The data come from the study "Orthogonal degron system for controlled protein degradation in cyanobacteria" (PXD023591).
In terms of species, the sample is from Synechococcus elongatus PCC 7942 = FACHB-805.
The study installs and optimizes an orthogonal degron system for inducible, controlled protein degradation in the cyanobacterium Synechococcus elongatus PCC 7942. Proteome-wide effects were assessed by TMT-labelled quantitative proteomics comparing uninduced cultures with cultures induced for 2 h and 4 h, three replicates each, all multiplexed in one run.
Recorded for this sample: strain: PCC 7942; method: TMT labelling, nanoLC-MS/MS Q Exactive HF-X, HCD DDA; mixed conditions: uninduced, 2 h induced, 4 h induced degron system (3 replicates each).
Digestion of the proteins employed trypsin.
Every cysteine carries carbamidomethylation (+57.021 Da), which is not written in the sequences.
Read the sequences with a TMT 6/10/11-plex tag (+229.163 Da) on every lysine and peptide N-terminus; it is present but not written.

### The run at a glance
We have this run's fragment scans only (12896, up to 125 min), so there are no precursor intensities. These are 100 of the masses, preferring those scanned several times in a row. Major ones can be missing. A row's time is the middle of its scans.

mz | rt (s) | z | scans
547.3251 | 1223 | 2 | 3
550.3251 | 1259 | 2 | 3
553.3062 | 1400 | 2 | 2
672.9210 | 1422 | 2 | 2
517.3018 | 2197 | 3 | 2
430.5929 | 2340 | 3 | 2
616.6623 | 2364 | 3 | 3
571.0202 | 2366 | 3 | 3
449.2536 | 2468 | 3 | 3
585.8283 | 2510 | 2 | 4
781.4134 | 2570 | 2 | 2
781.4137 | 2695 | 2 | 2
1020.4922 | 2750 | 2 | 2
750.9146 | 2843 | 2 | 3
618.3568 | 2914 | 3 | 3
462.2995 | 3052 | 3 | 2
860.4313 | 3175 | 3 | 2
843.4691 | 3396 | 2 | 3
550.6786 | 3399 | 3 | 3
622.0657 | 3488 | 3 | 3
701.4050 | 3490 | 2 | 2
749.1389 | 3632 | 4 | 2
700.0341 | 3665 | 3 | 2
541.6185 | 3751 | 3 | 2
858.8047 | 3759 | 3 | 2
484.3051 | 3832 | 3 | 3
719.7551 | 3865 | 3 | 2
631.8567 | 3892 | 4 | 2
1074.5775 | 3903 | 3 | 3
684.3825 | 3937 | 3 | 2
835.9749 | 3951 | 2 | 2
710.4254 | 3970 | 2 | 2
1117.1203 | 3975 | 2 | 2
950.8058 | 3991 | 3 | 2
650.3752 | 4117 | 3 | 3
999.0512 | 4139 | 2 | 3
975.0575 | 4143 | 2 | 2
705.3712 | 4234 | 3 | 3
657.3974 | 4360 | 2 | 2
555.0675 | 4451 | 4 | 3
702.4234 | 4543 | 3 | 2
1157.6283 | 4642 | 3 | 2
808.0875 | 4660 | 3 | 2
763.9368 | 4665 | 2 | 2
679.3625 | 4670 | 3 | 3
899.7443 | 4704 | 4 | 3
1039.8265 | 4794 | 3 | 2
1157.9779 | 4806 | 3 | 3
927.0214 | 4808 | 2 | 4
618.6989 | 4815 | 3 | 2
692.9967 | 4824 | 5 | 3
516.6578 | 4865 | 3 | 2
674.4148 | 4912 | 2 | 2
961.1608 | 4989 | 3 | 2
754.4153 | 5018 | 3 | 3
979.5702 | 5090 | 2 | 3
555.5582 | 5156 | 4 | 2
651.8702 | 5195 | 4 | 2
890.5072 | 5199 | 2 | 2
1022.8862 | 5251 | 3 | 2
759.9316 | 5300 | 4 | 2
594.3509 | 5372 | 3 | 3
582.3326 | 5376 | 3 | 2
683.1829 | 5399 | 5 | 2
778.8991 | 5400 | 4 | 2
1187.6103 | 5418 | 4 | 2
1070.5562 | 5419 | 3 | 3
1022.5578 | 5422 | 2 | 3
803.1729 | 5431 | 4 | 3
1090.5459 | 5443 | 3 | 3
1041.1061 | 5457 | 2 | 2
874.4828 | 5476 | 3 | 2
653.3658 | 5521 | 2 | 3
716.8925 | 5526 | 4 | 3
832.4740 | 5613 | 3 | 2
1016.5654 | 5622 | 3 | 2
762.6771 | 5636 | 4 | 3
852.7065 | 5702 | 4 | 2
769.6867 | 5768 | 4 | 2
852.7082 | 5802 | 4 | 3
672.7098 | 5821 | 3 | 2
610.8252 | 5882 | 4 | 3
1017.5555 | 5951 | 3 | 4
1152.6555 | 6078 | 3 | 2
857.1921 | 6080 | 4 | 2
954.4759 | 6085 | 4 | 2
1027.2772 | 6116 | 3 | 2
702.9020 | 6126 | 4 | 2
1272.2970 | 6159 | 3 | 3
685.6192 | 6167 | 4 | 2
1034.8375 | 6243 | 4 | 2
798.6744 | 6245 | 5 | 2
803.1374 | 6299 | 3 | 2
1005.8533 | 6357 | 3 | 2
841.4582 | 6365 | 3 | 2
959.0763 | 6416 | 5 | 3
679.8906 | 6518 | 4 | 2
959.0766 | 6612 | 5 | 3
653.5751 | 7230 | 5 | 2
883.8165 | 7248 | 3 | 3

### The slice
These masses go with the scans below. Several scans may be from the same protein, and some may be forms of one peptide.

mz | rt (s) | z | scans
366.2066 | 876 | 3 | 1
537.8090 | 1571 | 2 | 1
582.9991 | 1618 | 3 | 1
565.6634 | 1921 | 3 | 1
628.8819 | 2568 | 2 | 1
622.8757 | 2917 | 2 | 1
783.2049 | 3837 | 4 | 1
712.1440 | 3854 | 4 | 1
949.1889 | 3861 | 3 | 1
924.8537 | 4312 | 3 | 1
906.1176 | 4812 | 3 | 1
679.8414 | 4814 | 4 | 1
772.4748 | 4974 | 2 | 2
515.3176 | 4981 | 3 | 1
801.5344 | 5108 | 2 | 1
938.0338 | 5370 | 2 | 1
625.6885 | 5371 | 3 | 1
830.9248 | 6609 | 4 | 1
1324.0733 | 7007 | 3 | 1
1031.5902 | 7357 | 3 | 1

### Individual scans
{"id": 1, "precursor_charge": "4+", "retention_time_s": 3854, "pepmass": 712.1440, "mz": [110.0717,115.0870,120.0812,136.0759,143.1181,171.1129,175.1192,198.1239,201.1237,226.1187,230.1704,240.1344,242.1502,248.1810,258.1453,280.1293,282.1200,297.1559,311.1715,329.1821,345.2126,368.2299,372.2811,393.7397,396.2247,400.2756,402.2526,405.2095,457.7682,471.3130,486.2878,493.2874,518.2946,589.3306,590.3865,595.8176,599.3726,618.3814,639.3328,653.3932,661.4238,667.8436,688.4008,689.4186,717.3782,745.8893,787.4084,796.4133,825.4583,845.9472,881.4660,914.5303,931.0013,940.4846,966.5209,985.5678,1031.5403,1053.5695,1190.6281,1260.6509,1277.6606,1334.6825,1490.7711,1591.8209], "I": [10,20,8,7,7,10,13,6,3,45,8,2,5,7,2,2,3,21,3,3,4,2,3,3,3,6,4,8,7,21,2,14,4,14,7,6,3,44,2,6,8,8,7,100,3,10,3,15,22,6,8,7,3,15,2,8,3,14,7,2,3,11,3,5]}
What each peak is: 689.42 b5 | 226.12 int PQ | 618.38 b4 | 825.46 y7 | 471.31 b3 | 297.16 int APQ | 940.48 y8 | 796.41 y15^2 | 589.33 y5 | 1053.57 y9 | 175.12 y1 | 1334.68 y12 | 171.11 int AV | 110.07 Imm-H | 745.89 y14^2 | 230.17 tag ion | 120.08 Imm-F | 985.57 b8 | 667.84 y12^2 | 661.42 a5 | 405.21 y3 | 881.47 y17^2 | 914.53 b7 | 688.40 y6 | 590.39 a4 | 1190.63 y10 | 143.12 int AV-CO | 845.95 y16^2 | 595.82 y10^2 | 400.28 b2 | 198.12 int PQ-CO | 1591.82 y15 | 242.15 int AVA | 518.29 y4 | 1490.77 y14 | 787.41 y15-H2O^2 | 396.22 int PQAV | 1277.66 y11 | 201.12 int VT | 717.38 y13^2 | 931.00 y18^2 | 282.12 int GSH | 329.18 int AVTG | 372.28 a2 | 258.15 int VTG | 240.13 int VTG-H2O | 966.52 y19^2 | 639.33 y11^2
Putative IDs:
1) GIAFAPQAVAVTGVGSHLDHVAITER, 99%

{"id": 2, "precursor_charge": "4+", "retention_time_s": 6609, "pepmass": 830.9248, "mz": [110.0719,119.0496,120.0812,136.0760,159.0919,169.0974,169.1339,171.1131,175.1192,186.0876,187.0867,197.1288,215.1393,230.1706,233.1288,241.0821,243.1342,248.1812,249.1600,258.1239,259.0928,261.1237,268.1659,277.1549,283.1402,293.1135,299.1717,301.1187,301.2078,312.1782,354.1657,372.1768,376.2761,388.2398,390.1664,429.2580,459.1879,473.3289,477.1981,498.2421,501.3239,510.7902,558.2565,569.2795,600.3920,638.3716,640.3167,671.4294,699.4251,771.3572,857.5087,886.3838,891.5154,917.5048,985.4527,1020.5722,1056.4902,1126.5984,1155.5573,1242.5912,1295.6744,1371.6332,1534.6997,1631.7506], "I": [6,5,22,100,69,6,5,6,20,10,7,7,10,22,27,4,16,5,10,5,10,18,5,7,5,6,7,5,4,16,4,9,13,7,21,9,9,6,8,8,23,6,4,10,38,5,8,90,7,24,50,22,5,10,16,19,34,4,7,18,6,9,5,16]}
What each peak is: 136.08 Imm-Y | 671.43 b5 | 159.09 Imm-W | 857.51 b6 | 600.39 b4 | 1056.49 y10 | 233.13 int PY-CO | 771.36 y7 | 501.32 b3 | 230.17 tag ion | 886.38 y8 | 390.17 int PYE | 175.12 y1 | 1020.57 b7 | 1242.59 y12 | 261.12 int PY | 312.18 y2 | 243.13 int LE | 1631.75 y15 | 985.45 y9 | 259.09 int EE | 249.16 int YL-CO | 569.28 y5 | 186.09 int GQ | 215.14 int LE-CO | 1371.63 y13 | 372.18 int LEE | 640.32 y6 | 477.20 int PYES | 498.24 y4 | 388.24 b2 | 1155.56 y11 | 277.15 int YL | 299.17 int LGQ | 110.07 Imm-H | 473.33 a3 | 293.11 int YE | 171.11 int VA | 258.12 int AW | 1534.70 y14 | 283.14 int GQP | 301.21 b1 | 241.08 int EE-H2O | 354.17 int LEE-H2O
Putative IDs:
1) ASLVAWYLEELGQPYESVAVDMAAGEHR, 90%

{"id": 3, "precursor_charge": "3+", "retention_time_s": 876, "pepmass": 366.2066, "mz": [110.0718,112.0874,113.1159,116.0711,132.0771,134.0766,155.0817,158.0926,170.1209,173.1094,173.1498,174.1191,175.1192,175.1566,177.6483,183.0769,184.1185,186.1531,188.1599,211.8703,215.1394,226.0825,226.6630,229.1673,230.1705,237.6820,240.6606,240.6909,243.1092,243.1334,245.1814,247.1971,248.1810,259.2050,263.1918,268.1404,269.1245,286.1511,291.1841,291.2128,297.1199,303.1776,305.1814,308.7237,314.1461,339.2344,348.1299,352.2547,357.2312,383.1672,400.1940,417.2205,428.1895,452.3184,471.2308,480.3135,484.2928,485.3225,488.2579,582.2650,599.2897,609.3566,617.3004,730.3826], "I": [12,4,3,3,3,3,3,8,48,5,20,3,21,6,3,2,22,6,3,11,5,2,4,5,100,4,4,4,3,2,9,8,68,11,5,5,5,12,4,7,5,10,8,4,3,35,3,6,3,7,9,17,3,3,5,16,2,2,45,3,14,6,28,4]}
What each peak is: 230.17 tag ion | 488.26 y4 | 339.23 a1 | 617.30 y5 | 184.12 b1^2 | 175.12 y1 | 417.22 y3 | 480.31 b2 | 599.29 y5-H2O | 110.07 Imm-H | 286.15 y2-NH3 | 303.18 y2 | 400.19 y3-NH3 | 158.09 y1-NH3 | 305.18 b3^2 | 609.36 b3 | 471.23 y4-NH3 | 730.38 y6 | 112.09 Imm-R-NH3 | 240.66 b2^2 | 314.15 int ANQ | 452.32 a2
Putative IDs:
1) HLEANQR, 99%

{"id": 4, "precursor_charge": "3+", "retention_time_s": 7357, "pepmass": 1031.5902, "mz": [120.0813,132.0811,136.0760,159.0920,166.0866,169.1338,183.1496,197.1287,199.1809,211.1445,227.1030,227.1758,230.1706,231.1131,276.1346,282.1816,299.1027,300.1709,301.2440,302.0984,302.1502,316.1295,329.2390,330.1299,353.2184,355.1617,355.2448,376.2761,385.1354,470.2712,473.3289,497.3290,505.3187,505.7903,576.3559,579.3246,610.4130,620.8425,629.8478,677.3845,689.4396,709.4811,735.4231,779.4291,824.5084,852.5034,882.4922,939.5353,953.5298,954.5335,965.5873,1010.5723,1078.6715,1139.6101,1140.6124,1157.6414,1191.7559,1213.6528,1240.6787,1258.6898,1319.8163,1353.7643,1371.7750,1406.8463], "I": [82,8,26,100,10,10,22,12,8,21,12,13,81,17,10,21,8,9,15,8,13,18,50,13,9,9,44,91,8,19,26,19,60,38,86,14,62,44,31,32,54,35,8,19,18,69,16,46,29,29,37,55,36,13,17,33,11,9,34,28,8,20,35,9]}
What each peak is: 159.09 Imm-W | 376.28 y1 | 576.36 y3 | 120.08 Imm-F | 230.17 tag ion | 852.50 y5 | 610.41 b4 | 505.32 y2 | 1010.57 b8 | 689.44 y4 | 329.24 b1 | 939.54 b7 | 965.59 y6 | 1078.67 y7 | 709.48 b5 | 1371.78 b11 | 1240.68 b10-H2O | 1157.64 b9 | 1258.69 b10 | 136.08 Imm-Y | 282.18 int PAL | 1353.76 b11-H2O | 497.33 b3 | 316.13 int WE | 824.51 b6 | 301.24 a1 | 330.13 int VDD | 227.18 int IL | 1191.76 y8 | 1406.85 y11 | 300.17 int LW | 302.10 int DDA | 199.18 int IL-CO | 1319.82 y10
Putative IDs:
1) VPALVDDAFTLWESGAILLYLAEK, 99%

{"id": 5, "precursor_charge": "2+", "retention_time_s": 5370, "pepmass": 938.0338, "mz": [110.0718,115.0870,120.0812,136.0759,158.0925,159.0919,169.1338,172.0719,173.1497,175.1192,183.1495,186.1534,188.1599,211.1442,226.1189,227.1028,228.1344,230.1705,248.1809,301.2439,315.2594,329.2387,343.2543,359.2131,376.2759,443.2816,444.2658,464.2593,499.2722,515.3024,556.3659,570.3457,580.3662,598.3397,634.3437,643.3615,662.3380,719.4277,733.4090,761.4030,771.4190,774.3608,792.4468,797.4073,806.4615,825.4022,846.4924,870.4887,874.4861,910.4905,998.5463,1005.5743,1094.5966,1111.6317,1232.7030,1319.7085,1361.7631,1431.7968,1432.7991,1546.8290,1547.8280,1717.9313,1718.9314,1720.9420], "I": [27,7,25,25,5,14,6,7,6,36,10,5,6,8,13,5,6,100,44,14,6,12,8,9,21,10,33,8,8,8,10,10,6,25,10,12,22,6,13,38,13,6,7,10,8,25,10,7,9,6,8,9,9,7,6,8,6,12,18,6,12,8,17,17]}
What each peak is: 230.17 tag ion | 175.12 y1 | 444.27 b2 | 136.08 Imm-Y | 1432.80 y13 iso1 | 301.24 a1 | 771.42 b5 | 643.36 b4 | 329.24 b1 | 1431.80 y13 | 1094.60 b9-NH3 | 1005.57 y9 | 998.55 b8 | 515.30 b3 | 870.49 b6 | 1111.63 b9 | 1232.70 y11 | 910.49 b7-NH3 | 1546.83 y14 | 228.13 int VGA | 158.09 y1-NH3
Putative IDs:
1) VDAQQVGALIALYER, 99%

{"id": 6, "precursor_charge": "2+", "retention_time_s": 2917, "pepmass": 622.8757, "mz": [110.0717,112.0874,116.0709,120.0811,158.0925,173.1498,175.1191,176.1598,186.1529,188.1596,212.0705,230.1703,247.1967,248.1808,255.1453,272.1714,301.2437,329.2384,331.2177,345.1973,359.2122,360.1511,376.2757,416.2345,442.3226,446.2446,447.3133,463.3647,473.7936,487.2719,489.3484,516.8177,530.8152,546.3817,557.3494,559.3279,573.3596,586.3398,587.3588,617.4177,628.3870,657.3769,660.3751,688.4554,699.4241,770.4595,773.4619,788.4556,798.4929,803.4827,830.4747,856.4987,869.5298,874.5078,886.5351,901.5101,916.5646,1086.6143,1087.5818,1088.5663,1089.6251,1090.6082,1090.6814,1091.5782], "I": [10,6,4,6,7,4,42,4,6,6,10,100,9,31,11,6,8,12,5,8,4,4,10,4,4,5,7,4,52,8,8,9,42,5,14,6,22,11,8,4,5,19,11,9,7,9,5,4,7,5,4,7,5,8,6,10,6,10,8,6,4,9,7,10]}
What each peak is: 230.17 tag ion | 175.12 y1 | 255.15 y2-NH3 | 660.38 b4 | 874.51 b6 | 158.09 y1-NH3 | 856.50 b6-H2O | 272.17 y2 | 886.54 y8 | 559.33 b3 | 112.09 Imm-R-NH3 | 446.24 b2 | 773.46 b5 | 331.22 a1 | 359.21 b1
Putative IDs:
1) ESITITVPR, 99%
Likely co-fragmented peptide: VLDAAVAK (2+), giving 376.28 y1 | 442.32 b2 | 447.31 y2 | 546.38 y3 | 557.35 b3 | 617.42 y4 | 628.39 b4 | 688.46 y5 | 699.42 b5 | 798.49 b6 | 803.48 y6 | 869.53 b7 | 916.56 y7

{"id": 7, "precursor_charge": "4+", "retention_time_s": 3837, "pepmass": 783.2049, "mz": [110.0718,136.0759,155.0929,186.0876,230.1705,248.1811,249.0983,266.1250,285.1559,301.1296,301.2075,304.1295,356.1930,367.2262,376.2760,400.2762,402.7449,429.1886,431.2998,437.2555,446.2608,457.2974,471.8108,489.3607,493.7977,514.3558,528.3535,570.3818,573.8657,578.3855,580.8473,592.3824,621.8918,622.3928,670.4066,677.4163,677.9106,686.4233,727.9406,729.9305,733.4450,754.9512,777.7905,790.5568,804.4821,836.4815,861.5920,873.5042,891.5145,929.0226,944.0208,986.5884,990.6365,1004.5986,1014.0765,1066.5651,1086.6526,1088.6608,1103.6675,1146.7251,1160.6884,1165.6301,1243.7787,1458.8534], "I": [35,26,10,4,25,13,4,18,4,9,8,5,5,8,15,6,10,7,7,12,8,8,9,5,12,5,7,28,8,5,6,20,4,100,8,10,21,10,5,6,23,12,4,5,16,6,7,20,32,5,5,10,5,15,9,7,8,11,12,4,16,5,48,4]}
What each peak is: 622.39 y8^2 | 1243.78 y8 | 110.07 Imm-H | 891.51 b7 | 570.38 b4 | 136.08 Imm-Y | 230.17 tag ion | 733.45 b5 | 677.91 y9-NH3^2 | 873.50 b7-H2O | 266.13 int HQ | 804.48 b6 | 1160.69 b10 | 376.28 y1 | 1004.60 b8 | 1103.67 b9 | 754.95 y10^2 | 686.42 y9^2 | 677.42 y9-H2O^2 | 986.59 b8-H2O | 301.13 int YH | 1014.08 y15^2 | 301.21 b1 | 573.87 y7^2 | 457.30 b3 | 431.30 y4^2 | 429.19 int YHQ | 861.59 y4 | 400.28 b2 | 836.48 y11^2 | 929.02 y13^2 | 356.19 int GINA | 944.02 b16^2 | 790.56 y3 | 990.64 y5 | 1458.85 b13 | 1146.73 y7 | 285.16 int GIN | 186.09 int NA
Putative IDs:
1) AVGLYASLVGINAYHQPGVEAGKK, 99%

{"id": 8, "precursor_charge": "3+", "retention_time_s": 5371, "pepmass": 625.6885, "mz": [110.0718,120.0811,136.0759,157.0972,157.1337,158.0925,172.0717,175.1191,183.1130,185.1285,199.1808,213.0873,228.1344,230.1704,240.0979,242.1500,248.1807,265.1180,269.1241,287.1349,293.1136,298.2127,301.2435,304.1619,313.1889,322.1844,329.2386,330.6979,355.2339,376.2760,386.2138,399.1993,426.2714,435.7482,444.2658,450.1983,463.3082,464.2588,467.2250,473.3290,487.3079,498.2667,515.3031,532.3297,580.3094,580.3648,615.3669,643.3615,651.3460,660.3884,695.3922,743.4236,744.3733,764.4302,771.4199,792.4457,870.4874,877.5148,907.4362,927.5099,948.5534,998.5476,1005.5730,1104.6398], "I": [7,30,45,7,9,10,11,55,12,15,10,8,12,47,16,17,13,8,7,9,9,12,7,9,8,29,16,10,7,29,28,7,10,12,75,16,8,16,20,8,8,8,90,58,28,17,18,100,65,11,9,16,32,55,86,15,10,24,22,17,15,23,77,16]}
The same neutral mass as scan 5, in a different charge state and at about the same time. Shared peaks include scan 5's b2, b3, b4, b5, b6, b8, y1 and y9.
What each peak is: 643.36 b4 | 515.30 b3 | 771.42 b5 | 1005.57 y9 | 444.27 b2 | 651.35 y5 | 764.43 y6 | 175.12 y1 | 230.17 tag ion | 136.08 Imm-Y | 580.31 y4 | 877.51 y7 | 998.55 b8 | 467.23 y3 | 615.37 a4 | 242.15 int GAL | 927.51 b7 | 1104.64 y10 | 450.20 y3-NH3 | 329.24 b1 | 743.42 a5 | 185.13 int AL | 948.55 y8 | 228.13 int QV | 298.21 int ALI | 870.49 b6 | 158.09 y1-NH3 | 157.13 int AL-CO | 304.16 y2 | 287.13 y2-NH3 | 293.11 int YE | 487.31 a3 | 265.12 int YE-CO | 157.10 int VG | 301.24 a1 | 355.23 int GALI
Putative IDs:
1) VDAQQVGALIALYER, 99%

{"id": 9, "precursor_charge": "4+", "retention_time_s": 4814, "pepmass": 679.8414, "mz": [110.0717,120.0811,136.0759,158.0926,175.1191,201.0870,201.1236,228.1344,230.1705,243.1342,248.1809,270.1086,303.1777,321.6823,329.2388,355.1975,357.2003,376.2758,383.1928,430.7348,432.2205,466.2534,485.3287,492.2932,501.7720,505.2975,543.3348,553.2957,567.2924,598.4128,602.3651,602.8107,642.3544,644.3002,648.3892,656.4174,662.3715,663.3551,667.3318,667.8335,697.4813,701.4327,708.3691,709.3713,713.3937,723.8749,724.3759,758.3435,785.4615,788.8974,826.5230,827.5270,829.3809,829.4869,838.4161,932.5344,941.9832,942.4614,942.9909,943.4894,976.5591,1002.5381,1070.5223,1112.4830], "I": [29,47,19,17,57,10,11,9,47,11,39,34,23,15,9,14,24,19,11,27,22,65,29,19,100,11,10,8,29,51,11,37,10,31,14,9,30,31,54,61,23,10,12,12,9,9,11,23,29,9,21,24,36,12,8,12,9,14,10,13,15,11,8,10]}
What each peak is: 501.77 b7^2 | 466.25 b6^2 | 667.83 b10^2 iso1 | 175.12 y1 | 667.33 b10^2 | 230.17 tag ion | 120.08 Imm-F | 602.81 b9^2 | 829.38 y7 | 644.30 y5 | 567.29 b8^2 | 110.07 Imm-H | 430.73 b5^2 | 357.20 b4^2 | 758.34 y6 | 303.18 y2 | 432.22 y3 | 158.09 y1-NH3 | 321.68 b3^2 | 942.46 y8 | 505.30 b2 | 724.38 b11^2 iso1 | 1002.54 b7 | 243.13 int EL | 642.35 b3 | 201.09 int AE | 713.39 b4 | 723.87 b11^2 | 1070.52 y10
Putative IDs:
1) FQHAFAAMAELEAGAIANPDEQR, 99%
Likely co-fragmented peptide: VGVLVEVNCETDFVAR (3+), giving 485.33 b3 | 492.29 y4 | 598.41 b4 | 697.48 b5 | 708.37 y6 | 826.52 b6

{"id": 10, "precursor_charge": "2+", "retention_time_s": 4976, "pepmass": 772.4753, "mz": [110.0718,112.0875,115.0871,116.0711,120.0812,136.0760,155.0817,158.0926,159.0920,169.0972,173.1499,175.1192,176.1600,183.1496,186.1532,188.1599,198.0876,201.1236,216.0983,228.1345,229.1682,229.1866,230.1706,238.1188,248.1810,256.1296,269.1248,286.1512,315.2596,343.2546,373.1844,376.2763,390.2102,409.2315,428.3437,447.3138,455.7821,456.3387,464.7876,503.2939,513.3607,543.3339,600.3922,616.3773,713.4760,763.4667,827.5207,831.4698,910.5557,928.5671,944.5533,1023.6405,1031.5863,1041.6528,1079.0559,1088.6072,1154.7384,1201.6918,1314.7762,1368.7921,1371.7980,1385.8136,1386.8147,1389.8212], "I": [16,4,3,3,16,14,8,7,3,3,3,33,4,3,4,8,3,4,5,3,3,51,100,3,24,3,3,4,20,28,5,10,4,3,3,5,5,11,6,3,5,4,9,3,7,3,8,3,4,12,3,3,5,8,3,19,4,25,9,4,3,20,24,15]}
What each peak is: 230.17 tag ion | 175.12 y1 | 343.25 b1 | 1201.69 y11 | 315.26 a1 | 1088.61 y10 | 928.57 b7 | 456.34 b2 | 600.39 b4 | 827.52 b6 | 1041.65 b8 | 713.48 b5 | 158.09 y1-NH3 | 373.18 y3-NH3 | 513.36 b3 | 1031.59 y9 | 286.15 y2-NH3 | 1154.74 b9 | 390.21 y3 | 910.56 b7-H2O | 112.09 Imm-R-NH3 | 763.47 precursor-H2O^2 | 944.55 y8 | 503.29 y4 | 831.47 y7 | 428.34 a2 | 1023.64 b8-H2O | 616.38 y5
Putative IDs:
1) LLGSLNTLLSQR, 99%

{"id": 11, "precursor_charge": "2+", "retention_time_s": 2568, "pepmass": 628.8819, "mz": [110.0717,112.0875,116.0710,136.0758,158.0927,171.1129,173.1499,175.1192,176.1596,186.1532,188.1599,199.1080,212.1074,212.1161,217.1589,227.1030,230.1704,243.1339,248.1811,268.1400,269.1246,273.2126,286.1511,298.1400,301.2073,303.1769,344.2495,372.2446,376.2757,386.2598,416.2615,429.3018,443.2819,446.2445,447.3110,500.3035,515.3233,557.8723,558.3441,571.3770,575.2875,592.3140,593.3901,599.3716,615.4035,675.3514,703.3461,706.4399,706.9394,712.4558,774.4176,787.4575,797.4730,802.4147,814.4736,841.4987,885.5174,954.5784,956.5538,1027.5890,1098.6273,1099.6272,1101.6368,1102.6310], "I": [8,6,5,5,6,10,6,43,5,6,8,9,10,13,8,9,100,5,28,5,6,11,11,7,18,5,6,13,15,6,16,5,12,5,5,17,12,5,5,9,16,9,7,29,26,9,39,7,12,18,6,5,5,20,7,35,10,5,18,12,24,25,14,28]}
What each peak is: 230.17 tag ion | 175.12 y1 | 841.50 b7 | 599.37 b5 | 712.46 b6 | 301.21 b1 | 956.55 y9 | 500.30 b4 | 416.26 y3 | 372.24 b2 | 443.28 b3 | 286.15 y2-NH3 | 273.21 a1 | 885.52 y8 | 571.38 a5 | 814.47 y7 | 344.25 a2 | 158.09 y1-NH3 | 112.09 Imm-R-NH3 | 303.18 y2 | 954.58 b8
Putative IDs:
1) AAAGVLEIQR, 99%
Likely co-fragmented peptide: SEEQVVPTPEAAAKPAAK (4+), giving 376.28 y1 | 446.24 b2 | 447.31 y2 | 575.29 b3 | 615.40 y4 | 703.35 b4 | 802.41 b5

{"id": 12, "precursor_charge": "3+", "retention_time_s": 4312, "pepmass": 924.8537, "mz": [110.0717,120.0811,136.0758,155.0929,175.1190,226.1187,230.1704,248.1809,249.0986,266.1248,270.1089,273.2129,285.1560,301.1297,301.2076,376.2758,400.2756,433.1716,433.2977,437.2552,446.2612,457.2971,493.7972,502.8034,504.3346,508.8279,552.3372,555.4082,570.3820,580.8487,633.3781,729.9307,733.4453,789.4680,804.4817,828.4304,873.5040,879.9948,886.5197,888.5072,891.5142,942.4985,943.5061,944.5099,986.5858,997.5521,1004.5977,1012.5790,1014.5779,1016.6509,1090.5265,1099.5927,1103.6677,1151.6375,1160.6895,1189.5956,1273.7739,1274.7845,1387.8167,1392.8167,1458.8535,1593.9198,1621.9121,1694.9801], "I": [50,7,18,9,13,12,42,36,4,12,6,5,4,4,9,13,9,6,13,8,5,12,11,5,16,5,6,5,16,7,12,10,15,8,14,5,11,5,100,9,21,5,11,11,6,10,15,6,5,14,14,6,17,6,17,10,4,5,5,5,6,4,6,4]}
Compared with scan 7, the neutral mass is about 357.25 Da lighter. The peaks in common include scan 7's b5, b6, b7, b8, b9, b10, b13 and y1. Moved by the same mass: scan 7's y3 to 433.30 (y2 here), y4 to 504.33 (y3 here), y5 to 633.38 (y4 here), y7 to 789.47 (y6 here), y8 to 886.52 (y7 here).
What each peak is: 886.52 y7 | 110.07 Imm-H | 230.17 tag ion | 891.51 b7 | 136.08 Imm-Y | 1160.69 b10 | 1103.67 b9 | 504.33 y3 | 570.38 b4 | 1004.60 b8 | 733.45 b5 | 804.48 b6 | 433.30 y2 | 376.28 y1 | 457.30 b3 | 266.12 int HQ | 633.38 y4 | 226.12 int QP | 873.50 b7-H2O | 997.55 y8-NH3 | 301.21 b1 | 400.28 b2 | 789.47 y6 | 986.59 b8-H2O | 1151.64 y9 | 1621.91 b14 | 1458.85 b13 | 1014.58 y8 | 879.99 b15^2 | 1387.82 b12 | 1274.78 b11 iso1 | 273.21 a1 | 285.16 int GIN | 301.13 int YH | 1273.77 b11 | 1593.92 a14
Putative IDs:
1) AVGLYASLVGINAYHQPGVEAGK, 99%

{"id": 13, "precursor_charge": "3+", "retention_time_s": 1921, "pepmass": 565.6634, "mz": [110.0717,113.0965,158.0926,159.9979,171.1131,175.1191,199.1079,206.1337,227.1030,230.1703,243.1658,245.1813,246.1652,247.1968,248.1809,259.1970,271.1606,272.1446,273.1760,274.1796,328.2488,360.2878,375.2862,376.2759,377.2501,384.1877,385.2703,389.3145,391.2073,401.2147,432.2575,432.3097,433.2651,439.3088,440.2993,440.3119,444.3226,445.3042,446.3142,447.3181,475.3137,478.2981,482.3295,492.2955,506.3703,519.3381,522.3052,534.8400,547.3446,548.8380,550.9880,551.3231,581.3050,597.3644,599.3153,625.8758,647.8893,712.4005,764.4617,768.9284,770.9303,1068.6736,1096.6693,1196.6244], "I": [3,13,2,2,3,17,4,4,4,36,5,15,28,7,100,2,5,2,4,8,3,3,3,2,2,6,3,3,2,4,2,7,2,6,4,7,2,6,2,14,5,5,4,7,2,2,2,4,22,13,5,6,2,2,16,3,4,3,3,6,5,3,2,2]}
What each peak is: 230.17 tag ion | 175.12 y1 | 599.32 y5 | 548.84 b8^2 | 492.30 b7^2 | 384.19 y3-NH3 | 647.89 b10^2 | 482.33 b2-NH3 | 401.21 y3 | 712.40 y6 | 764.46 b5-NH3 | 1068.67 a8 | 581.31 y5-H2O | 1096.67 b8 | 597.36 b9^2 | 158.09 y1-NH3 | 1196.62 y11
Putative IDs:
1) LRPGQTTLPTPER, 99%

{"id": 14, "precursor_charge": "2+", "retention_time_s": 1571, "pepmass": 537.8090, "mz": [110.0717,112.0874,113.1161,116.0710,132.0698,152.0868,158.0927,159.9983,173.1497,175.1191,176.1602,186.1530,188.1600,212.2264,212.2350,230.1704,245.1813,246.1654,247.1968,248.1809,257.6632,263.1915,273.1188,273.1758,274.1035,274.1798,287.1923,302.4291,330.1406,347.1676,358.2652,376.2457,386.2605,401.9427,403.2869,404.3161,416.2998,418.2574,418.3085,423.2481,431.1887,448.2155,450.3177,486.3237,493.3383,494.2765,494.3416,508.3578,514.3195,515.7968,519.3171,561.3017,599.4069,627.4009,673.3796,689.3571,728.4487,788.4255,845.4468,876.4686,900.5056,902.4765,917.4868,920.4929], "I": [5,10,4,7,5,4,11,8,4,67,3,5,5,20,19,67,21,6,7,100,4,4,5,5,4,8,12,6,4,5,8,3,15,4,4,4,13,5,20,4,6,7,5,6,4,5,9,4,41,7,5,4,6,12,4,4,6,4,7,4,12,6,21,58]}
What each peak is: 230.17 tag ion | 175.12 y1 | 514.32 b3 | 386.26 b2 | 900.51 b7 | 287.19 b1 | 627.40 b4 | 158.09 y1-NH3 | 112.09 Imm-R-NH3 | 358.27 a2 | 448.22 y4 | 599.41 a4 | 728.45 b5 | 431.19 y4-NH3 | 486.32 a3 | 347.17 y3 | 273.12 y2-NH3 | 689.36 y6 | 561.30 y5 | 330.14 y3-NH3 | 274.10 int TGD | 788.43 y7
Putative IDs:
1) GVQLTGDR, 99%

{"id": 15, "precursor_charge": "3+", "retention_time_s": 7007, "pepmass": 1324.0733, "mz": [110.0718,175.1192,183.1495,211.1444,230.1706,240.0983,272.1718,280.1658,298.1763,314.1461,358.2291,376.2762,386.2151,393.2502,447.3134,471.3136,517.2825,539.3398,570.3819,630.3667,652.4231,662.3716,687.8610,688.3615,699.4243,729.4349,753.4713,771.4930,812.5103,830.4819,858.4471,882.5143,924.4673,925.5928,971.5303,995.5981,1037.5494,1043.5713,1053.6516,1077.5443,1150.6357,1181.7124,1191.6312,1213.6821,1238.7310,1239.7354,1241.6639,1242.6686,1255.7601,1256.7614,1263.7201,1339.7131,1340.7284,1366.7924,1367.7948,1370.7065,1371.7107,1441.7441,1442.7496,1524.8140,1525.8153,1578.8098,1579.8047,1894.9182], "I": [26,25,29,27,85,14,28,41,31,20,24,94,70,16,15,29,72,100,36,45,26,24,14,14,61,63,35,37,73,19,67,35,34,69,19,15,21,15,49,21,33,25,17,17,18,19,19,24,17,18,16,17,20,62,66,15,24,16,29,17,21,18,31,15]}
What each peak is: 539.34 y2 | 376.28 y1 | 230.17 tag ion | 812.51 b5 | 925.59 b6 | 1367.79 b10 iso1 | 1366.79 b10 | 699.42 b4 | 1053.65 b7 | 280.17 int PLS-H2O | 570.38 b3 | 753.47 y4 | 882.51 y5 | 298.18 int PLS | 471.31 b2 | 652.42 y3 | 1181.71 b8 | 358.23 b1 | 1525.82 y11 iso1 | 314.15 int QQG | 1239.74 b9 iso1 | 1238.73 b9 | 1524.81 y11 | 995.60 y6
Putative IDs:
1) QIVELLQQGQPLSIAAIADDLGQSEQIETIYK, 99%

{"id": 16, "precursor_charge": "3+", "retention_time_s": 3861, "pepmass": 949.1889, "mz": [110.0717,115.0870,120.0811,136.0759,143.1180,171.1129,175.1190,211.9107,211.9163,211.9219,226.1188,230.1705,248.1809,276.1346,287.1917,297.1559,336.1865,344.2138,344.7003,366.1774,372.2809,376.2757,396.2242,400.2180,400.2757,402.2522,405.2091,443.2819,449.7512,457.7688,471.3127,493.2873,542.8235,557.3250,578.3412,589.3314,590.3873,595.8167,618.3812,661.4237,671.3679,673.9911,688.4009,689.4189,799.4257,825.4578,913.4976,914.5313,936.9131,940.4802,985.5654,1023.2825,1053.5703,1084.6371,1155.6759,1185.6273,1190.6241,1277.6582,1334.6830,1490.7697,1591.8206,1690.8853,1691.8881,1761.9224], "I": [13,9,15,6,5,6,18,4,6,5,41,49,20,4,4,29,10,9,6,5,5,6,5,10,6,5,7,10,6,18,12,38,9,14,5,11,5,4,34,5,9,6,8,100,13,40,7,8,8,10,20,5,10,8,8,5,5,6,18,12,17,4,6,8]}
Same neutral mass as scan 1, at another charge and at about the same time. Recurring here: scan 1's y8, y9, y10, y10^2, y11, y12, y14 and y15.
What each peak is: 689.42 b5 | 230.17 tag ion | 226.12 int PQ | 825.46 y7 | 618.38 b4 | 297.16 int APQ | 985.57 b8 | 175.12 y1 | 1334.68 y12 | 1591.82 y15 | 120.08 Imm-F | 110.07 Imm-H | 471.31 b3 | 1490.77 y14 | 589.33 y5 | 940.48 y8 | 336.19 y6-NH3^2 | 1053.57 y9 | 671.37 y6-NH3 | 1155.68 b10 | 914.53 b7 | 1761.92 y17 | 1084.64 b9 | 688.40 y6 | 405.21 y3 | 400.28 b2 | 1277.66 y11 | 1691.89 y16 iso1 | 171.11 int AV | 344.70 y6^2 | 661.42 a5 | 372.28 a2 | 143.12 int AV-CO | 1190.62 y10 | 366.18 int HLD | 396.22 int PQAV | 590.39 a4 | 595.82 y10^2 | 1690.89 y16 | 287.19 b1
Putative IDs:
1) GIAFAPQAVAVTGVGSHLDHVAITER, 99%

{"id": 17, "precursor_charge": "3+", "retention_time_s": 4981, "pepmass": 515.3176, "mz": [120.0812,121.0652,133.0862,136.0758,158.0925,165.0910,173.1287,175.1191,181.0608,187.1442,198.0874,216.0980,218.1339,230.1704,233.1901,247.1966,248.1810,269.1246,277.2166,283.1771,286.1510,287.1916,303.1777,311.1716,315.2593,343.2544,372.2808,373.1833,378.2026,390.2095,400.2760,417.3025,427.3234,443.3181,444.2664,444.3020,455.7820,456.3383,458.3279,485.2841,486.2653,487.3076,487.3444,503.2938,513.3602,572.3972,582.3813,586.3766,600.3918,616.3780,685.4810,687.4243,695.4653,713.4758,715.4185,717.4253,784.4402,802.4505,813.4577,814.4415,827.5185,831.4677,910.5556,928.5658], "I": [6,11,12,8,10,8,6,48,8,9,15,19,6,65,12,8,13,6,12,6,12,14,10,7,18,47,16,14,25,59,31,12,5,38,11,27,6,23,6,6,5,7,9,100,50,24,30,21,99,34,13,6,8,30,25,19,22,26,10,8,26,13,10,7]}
Same neutral mass as scan 10, in a different charge state and at about the same time. Recurring here: that scan's b5, b6, b7, y1, y3, y4, y5 and y7.
What each peak is: 503.29 y4 | 600.39 b4 | 230.17 tag ion | 390.21 y3 | 513.36 b3 | 175.12 y1 | 343.25 b1 | 616.38 y5 | 713.48 b5 | 582.38 b4-H2O | 827.52 b6 | 572.40 a4 | 456.34 b2 | 717.43 y6 | 216.10 int NT | 315.26 a1 | 198.09 int NT-H2O | 373.18 y3-NH3 | 685.48 a5 | 831.47 y7 | 286.15 y2-NH3 | 158.09 y1-NH3 | 813.46 y7-H2O | 910.56 b7-H2O | 303.18 y2 | 814.44 y7-NH3 | 695.47 b5-H2O | 928.57 b7 | 485.28 y4-H2O | 486.27 y4-NH3
Putative IDs:
1) LLGSLNTLLSQR, 99%

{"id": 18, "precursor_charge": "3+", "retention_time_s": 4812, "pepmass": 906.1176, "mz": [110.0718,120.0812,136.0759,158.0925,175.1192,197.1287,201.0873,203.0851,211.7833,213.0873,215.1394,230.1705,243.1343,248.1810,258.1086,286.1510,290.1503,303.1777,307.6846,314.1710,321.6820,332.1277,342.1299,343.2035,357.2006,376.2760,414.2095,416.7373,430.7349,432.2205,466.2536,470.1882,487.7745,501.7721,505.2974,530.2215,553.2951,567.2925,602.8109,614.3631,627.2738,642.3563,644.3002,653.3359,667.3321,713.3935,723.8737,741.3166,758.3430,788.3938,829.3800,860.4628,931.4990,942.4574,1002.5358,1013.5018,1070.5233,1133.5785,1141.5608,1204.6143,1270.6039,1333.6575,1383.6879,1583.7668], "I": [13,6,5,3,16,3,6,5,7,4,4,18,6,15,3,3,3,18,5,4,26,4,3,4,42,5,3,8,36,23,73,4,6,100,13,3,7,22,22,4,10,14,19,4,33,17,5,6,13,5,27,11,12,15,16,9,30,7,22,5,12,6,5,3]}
The same neutral mass as scan 9, at another charge and at about the same time. Shared peaks include scan 9's y1, y2, y3, y5, y6, y7, y8 and y10.
What each peak is: 501.77 b7^2 | 466.25 b6^2 | 357.20 b4^2 | 430.73 b5^2 | 667.33 b10^2 | 1070.52 y10 | 829.38 y7 | 321.68 b3^2 | 432.22 y3 | 567.29 b8^2 | 1141.56 y11 | 602.81 b9^2 | 644.30 y5 | 230.17 tag ion | 303.18 y2 | 713.39 b4 | 175.12 y1 | 1002.54 b7 | 942.46 y8 | 642.36 b3 | 758.34 y6 | 110.07 Imm-H | 505.30 b2 | 1270.60 y12 | 931.50 b6 | 860.46 b5 | 627.27 y5-NH3 | 1013.50 y9 | 1133.58 b8 | 201.09 int AE | 1333.66 b10 | 741.32 y6-NH3 | 120.08 Imm-F | 243.13 int EL | 1383.69 y13 | 788.39 b12^2 | 203.09 int AM | 723.87 b11^2 | 1204.61 b9 | 314.17 int AEL | 213.09 int PD | 470.19 int PDEQ | 215.14 int EL-CO | 332.13 int MAE | 614.36 a3 | 342.13 int PDE | 286.15 y2-NH3 | 158.09 y1-NH3 | 290.15 int AFA | 258.11 int EQ | 1583.77 y15 | 414.21 y3-H2O | 530.22 y4-NH3
Putative IDs:
1) FQHAFAAMAELEAGAIANPDEQR, 99%

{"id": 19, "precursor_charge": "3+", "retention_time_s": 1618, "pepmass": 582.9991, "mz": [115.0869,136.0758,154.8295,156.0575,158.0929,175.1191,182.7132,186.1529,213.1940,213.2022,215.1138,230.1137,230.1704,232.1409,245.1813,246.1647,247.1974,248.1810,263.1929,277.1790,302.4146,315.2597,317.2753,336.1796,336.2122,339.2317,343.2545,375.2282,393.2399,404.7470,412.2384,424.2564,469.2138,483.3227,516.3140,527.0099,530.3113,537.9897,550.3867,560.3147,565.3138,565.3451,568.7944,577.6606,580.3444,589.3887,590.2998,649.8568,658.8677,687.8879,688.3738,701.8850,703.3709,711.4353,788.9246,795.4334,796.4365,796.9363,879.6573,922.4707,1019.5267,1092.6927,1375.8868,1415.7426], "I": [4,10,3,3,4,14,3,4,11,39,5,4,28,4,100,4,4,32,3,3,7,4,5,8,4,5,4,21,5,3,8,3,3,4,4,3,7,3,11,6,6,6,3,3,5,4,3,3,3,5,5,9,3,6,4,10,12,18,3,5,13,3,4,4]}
What each peak is: 230.17 tag ion | 175.12 y1 | 1019.53 y9 | 136.08 Imm-Y | 701.89 b10^2 | 336.18 y6-NH3^2 | 530.31 b7^2 | 560.31 y5 | 711.44 b4-NH3 | 688.37 y6 | 922.47 y8 | 215.11 y2-NH3 | 232.14 y2 | 158.09 y1-NH3 | 315.26 a1 | 343.25 b1 | 649.86 b9-NH3^2 | 404.75 b5-NH3^2
Putative IDs:
1) LTQRPAYQQSIGR, 99%

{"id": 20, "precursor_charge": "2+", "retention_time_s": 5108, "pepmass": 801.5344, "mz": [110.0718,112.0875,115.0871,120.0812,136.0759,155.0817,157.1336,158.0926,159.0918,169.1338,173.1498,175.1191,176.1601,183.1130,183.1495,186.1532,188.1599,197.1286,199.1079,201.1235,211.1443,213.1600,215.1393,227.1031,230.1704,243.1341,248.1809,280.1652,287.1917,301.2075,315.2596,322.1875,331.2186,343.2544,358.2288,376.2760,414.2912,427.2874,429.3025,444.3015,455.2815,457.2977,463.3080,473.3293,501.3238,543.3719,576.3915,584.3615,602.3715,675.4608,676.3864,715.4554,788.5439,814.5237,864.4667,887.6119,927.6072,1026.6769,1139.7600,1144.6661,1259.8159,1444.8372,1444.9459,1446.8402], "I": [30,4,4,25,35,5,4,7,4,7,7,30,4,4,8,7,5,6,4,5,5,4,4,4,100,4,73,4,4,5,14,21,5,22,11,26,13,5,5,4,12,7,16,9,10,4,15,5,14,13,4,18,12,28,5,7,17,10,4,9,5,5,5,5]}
What each peak is: 230.17 tag ion | 814.52 b6 | 376.28 y1 | 343.25 b1 | 715.46 b5 | 927.61 b7 | 463.31 y2 | 576.39 y3 | 602.37 b4 | 315.26 a1 | 414.29 b2 | 675.46 y4 | 788.54 y5 | 1026.68 b8 | 501.32 b3 | 473.33 a3 | 887.61 y6 | 584.36 b4-H2O | 1259.82 y10 | 1139.76 b9
Putative IDs:
1) LASTLVIVISK, 99%

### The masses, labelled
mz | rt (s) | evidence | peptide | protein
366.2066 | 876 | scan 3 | HLEANQR | pgi
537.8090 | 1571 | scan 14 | GVQLTGDR | pgi
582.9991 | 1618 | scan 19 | LTQRPAYQQSIGR | Glutathione S-transferase (Q31NT3)
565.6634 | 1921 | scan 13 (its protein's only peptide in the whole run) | LRPGQTTLPTPER | FecR protein domain-containing protein (Q31L43) (rests on one peptide)
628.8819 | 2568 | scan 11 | AAAGVLEIQR | pgi
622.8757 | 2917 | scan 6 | ESITITVPR | pgi
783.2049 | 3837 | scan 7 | AVGLYASLVGINAYHQPGVEAGKK | pgi
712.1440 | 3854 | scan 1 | GIAFAPQAVAVTGVGSHLDHVAITER | pgi
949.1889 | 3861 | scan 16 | GIAFAPQAVAVTGVGSHLDHVAITER | pgi
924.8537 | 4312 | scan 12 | AVGLYASLVGINAYHQPGVEAGK | pgi
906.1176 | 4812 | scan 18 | FQHAFAAMAELEAGAIANPDEQR | pgi
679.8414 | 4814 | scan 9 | FQHAFAAMAELEAGAIANPDEQR | pgi
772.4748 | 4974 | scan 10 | LLGSLNTLLSQR | Glutathione S-transferase (Q31NT3)
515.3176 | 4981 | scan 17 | LLGSLNTLLSQR | Glutathione S-transferase (Q31NT3)
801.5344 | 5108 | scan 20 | LASTLVIVISK | pgi
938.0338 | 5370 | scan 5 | VDAQQVGALIALYER | pgi
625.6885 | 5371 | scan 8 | VDAQQVGALIALYER | pgi
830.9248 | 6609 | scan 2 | ASLVAWYLEELGQPYESVAVDMAAGEHR | Glutathione S-transferase (Q31NT3)
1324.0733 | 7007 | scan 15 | QIVELLQQGQPLSIAAIADDLGQSEQIETIYK | pgi
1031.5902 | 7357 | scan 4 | VPALVDDAFTLWESGAILLYLAEK | Glutathione S-transferase (Q31NT3)

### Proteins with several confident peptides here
- Scans 1, 3, 5, 6, 7, 8, 9, 11, 12, 14, 15, 16, 18 and 20: 11 peptides of Glucose-6-phosphate isomerase (pgi, Q31LL0). These scans cover residues 43-65, 167-177, 199-224, 409-498 and 502-516 of its 528 residues.
- Scans 2, 4, 10, 17 and 19: 4 peptides of Glutathione S-transferase (Synpcc7942_1256, Q31NT3). These scans cover residues 12-39, 52-75, 116-127 and 171-183 of its 184 residues.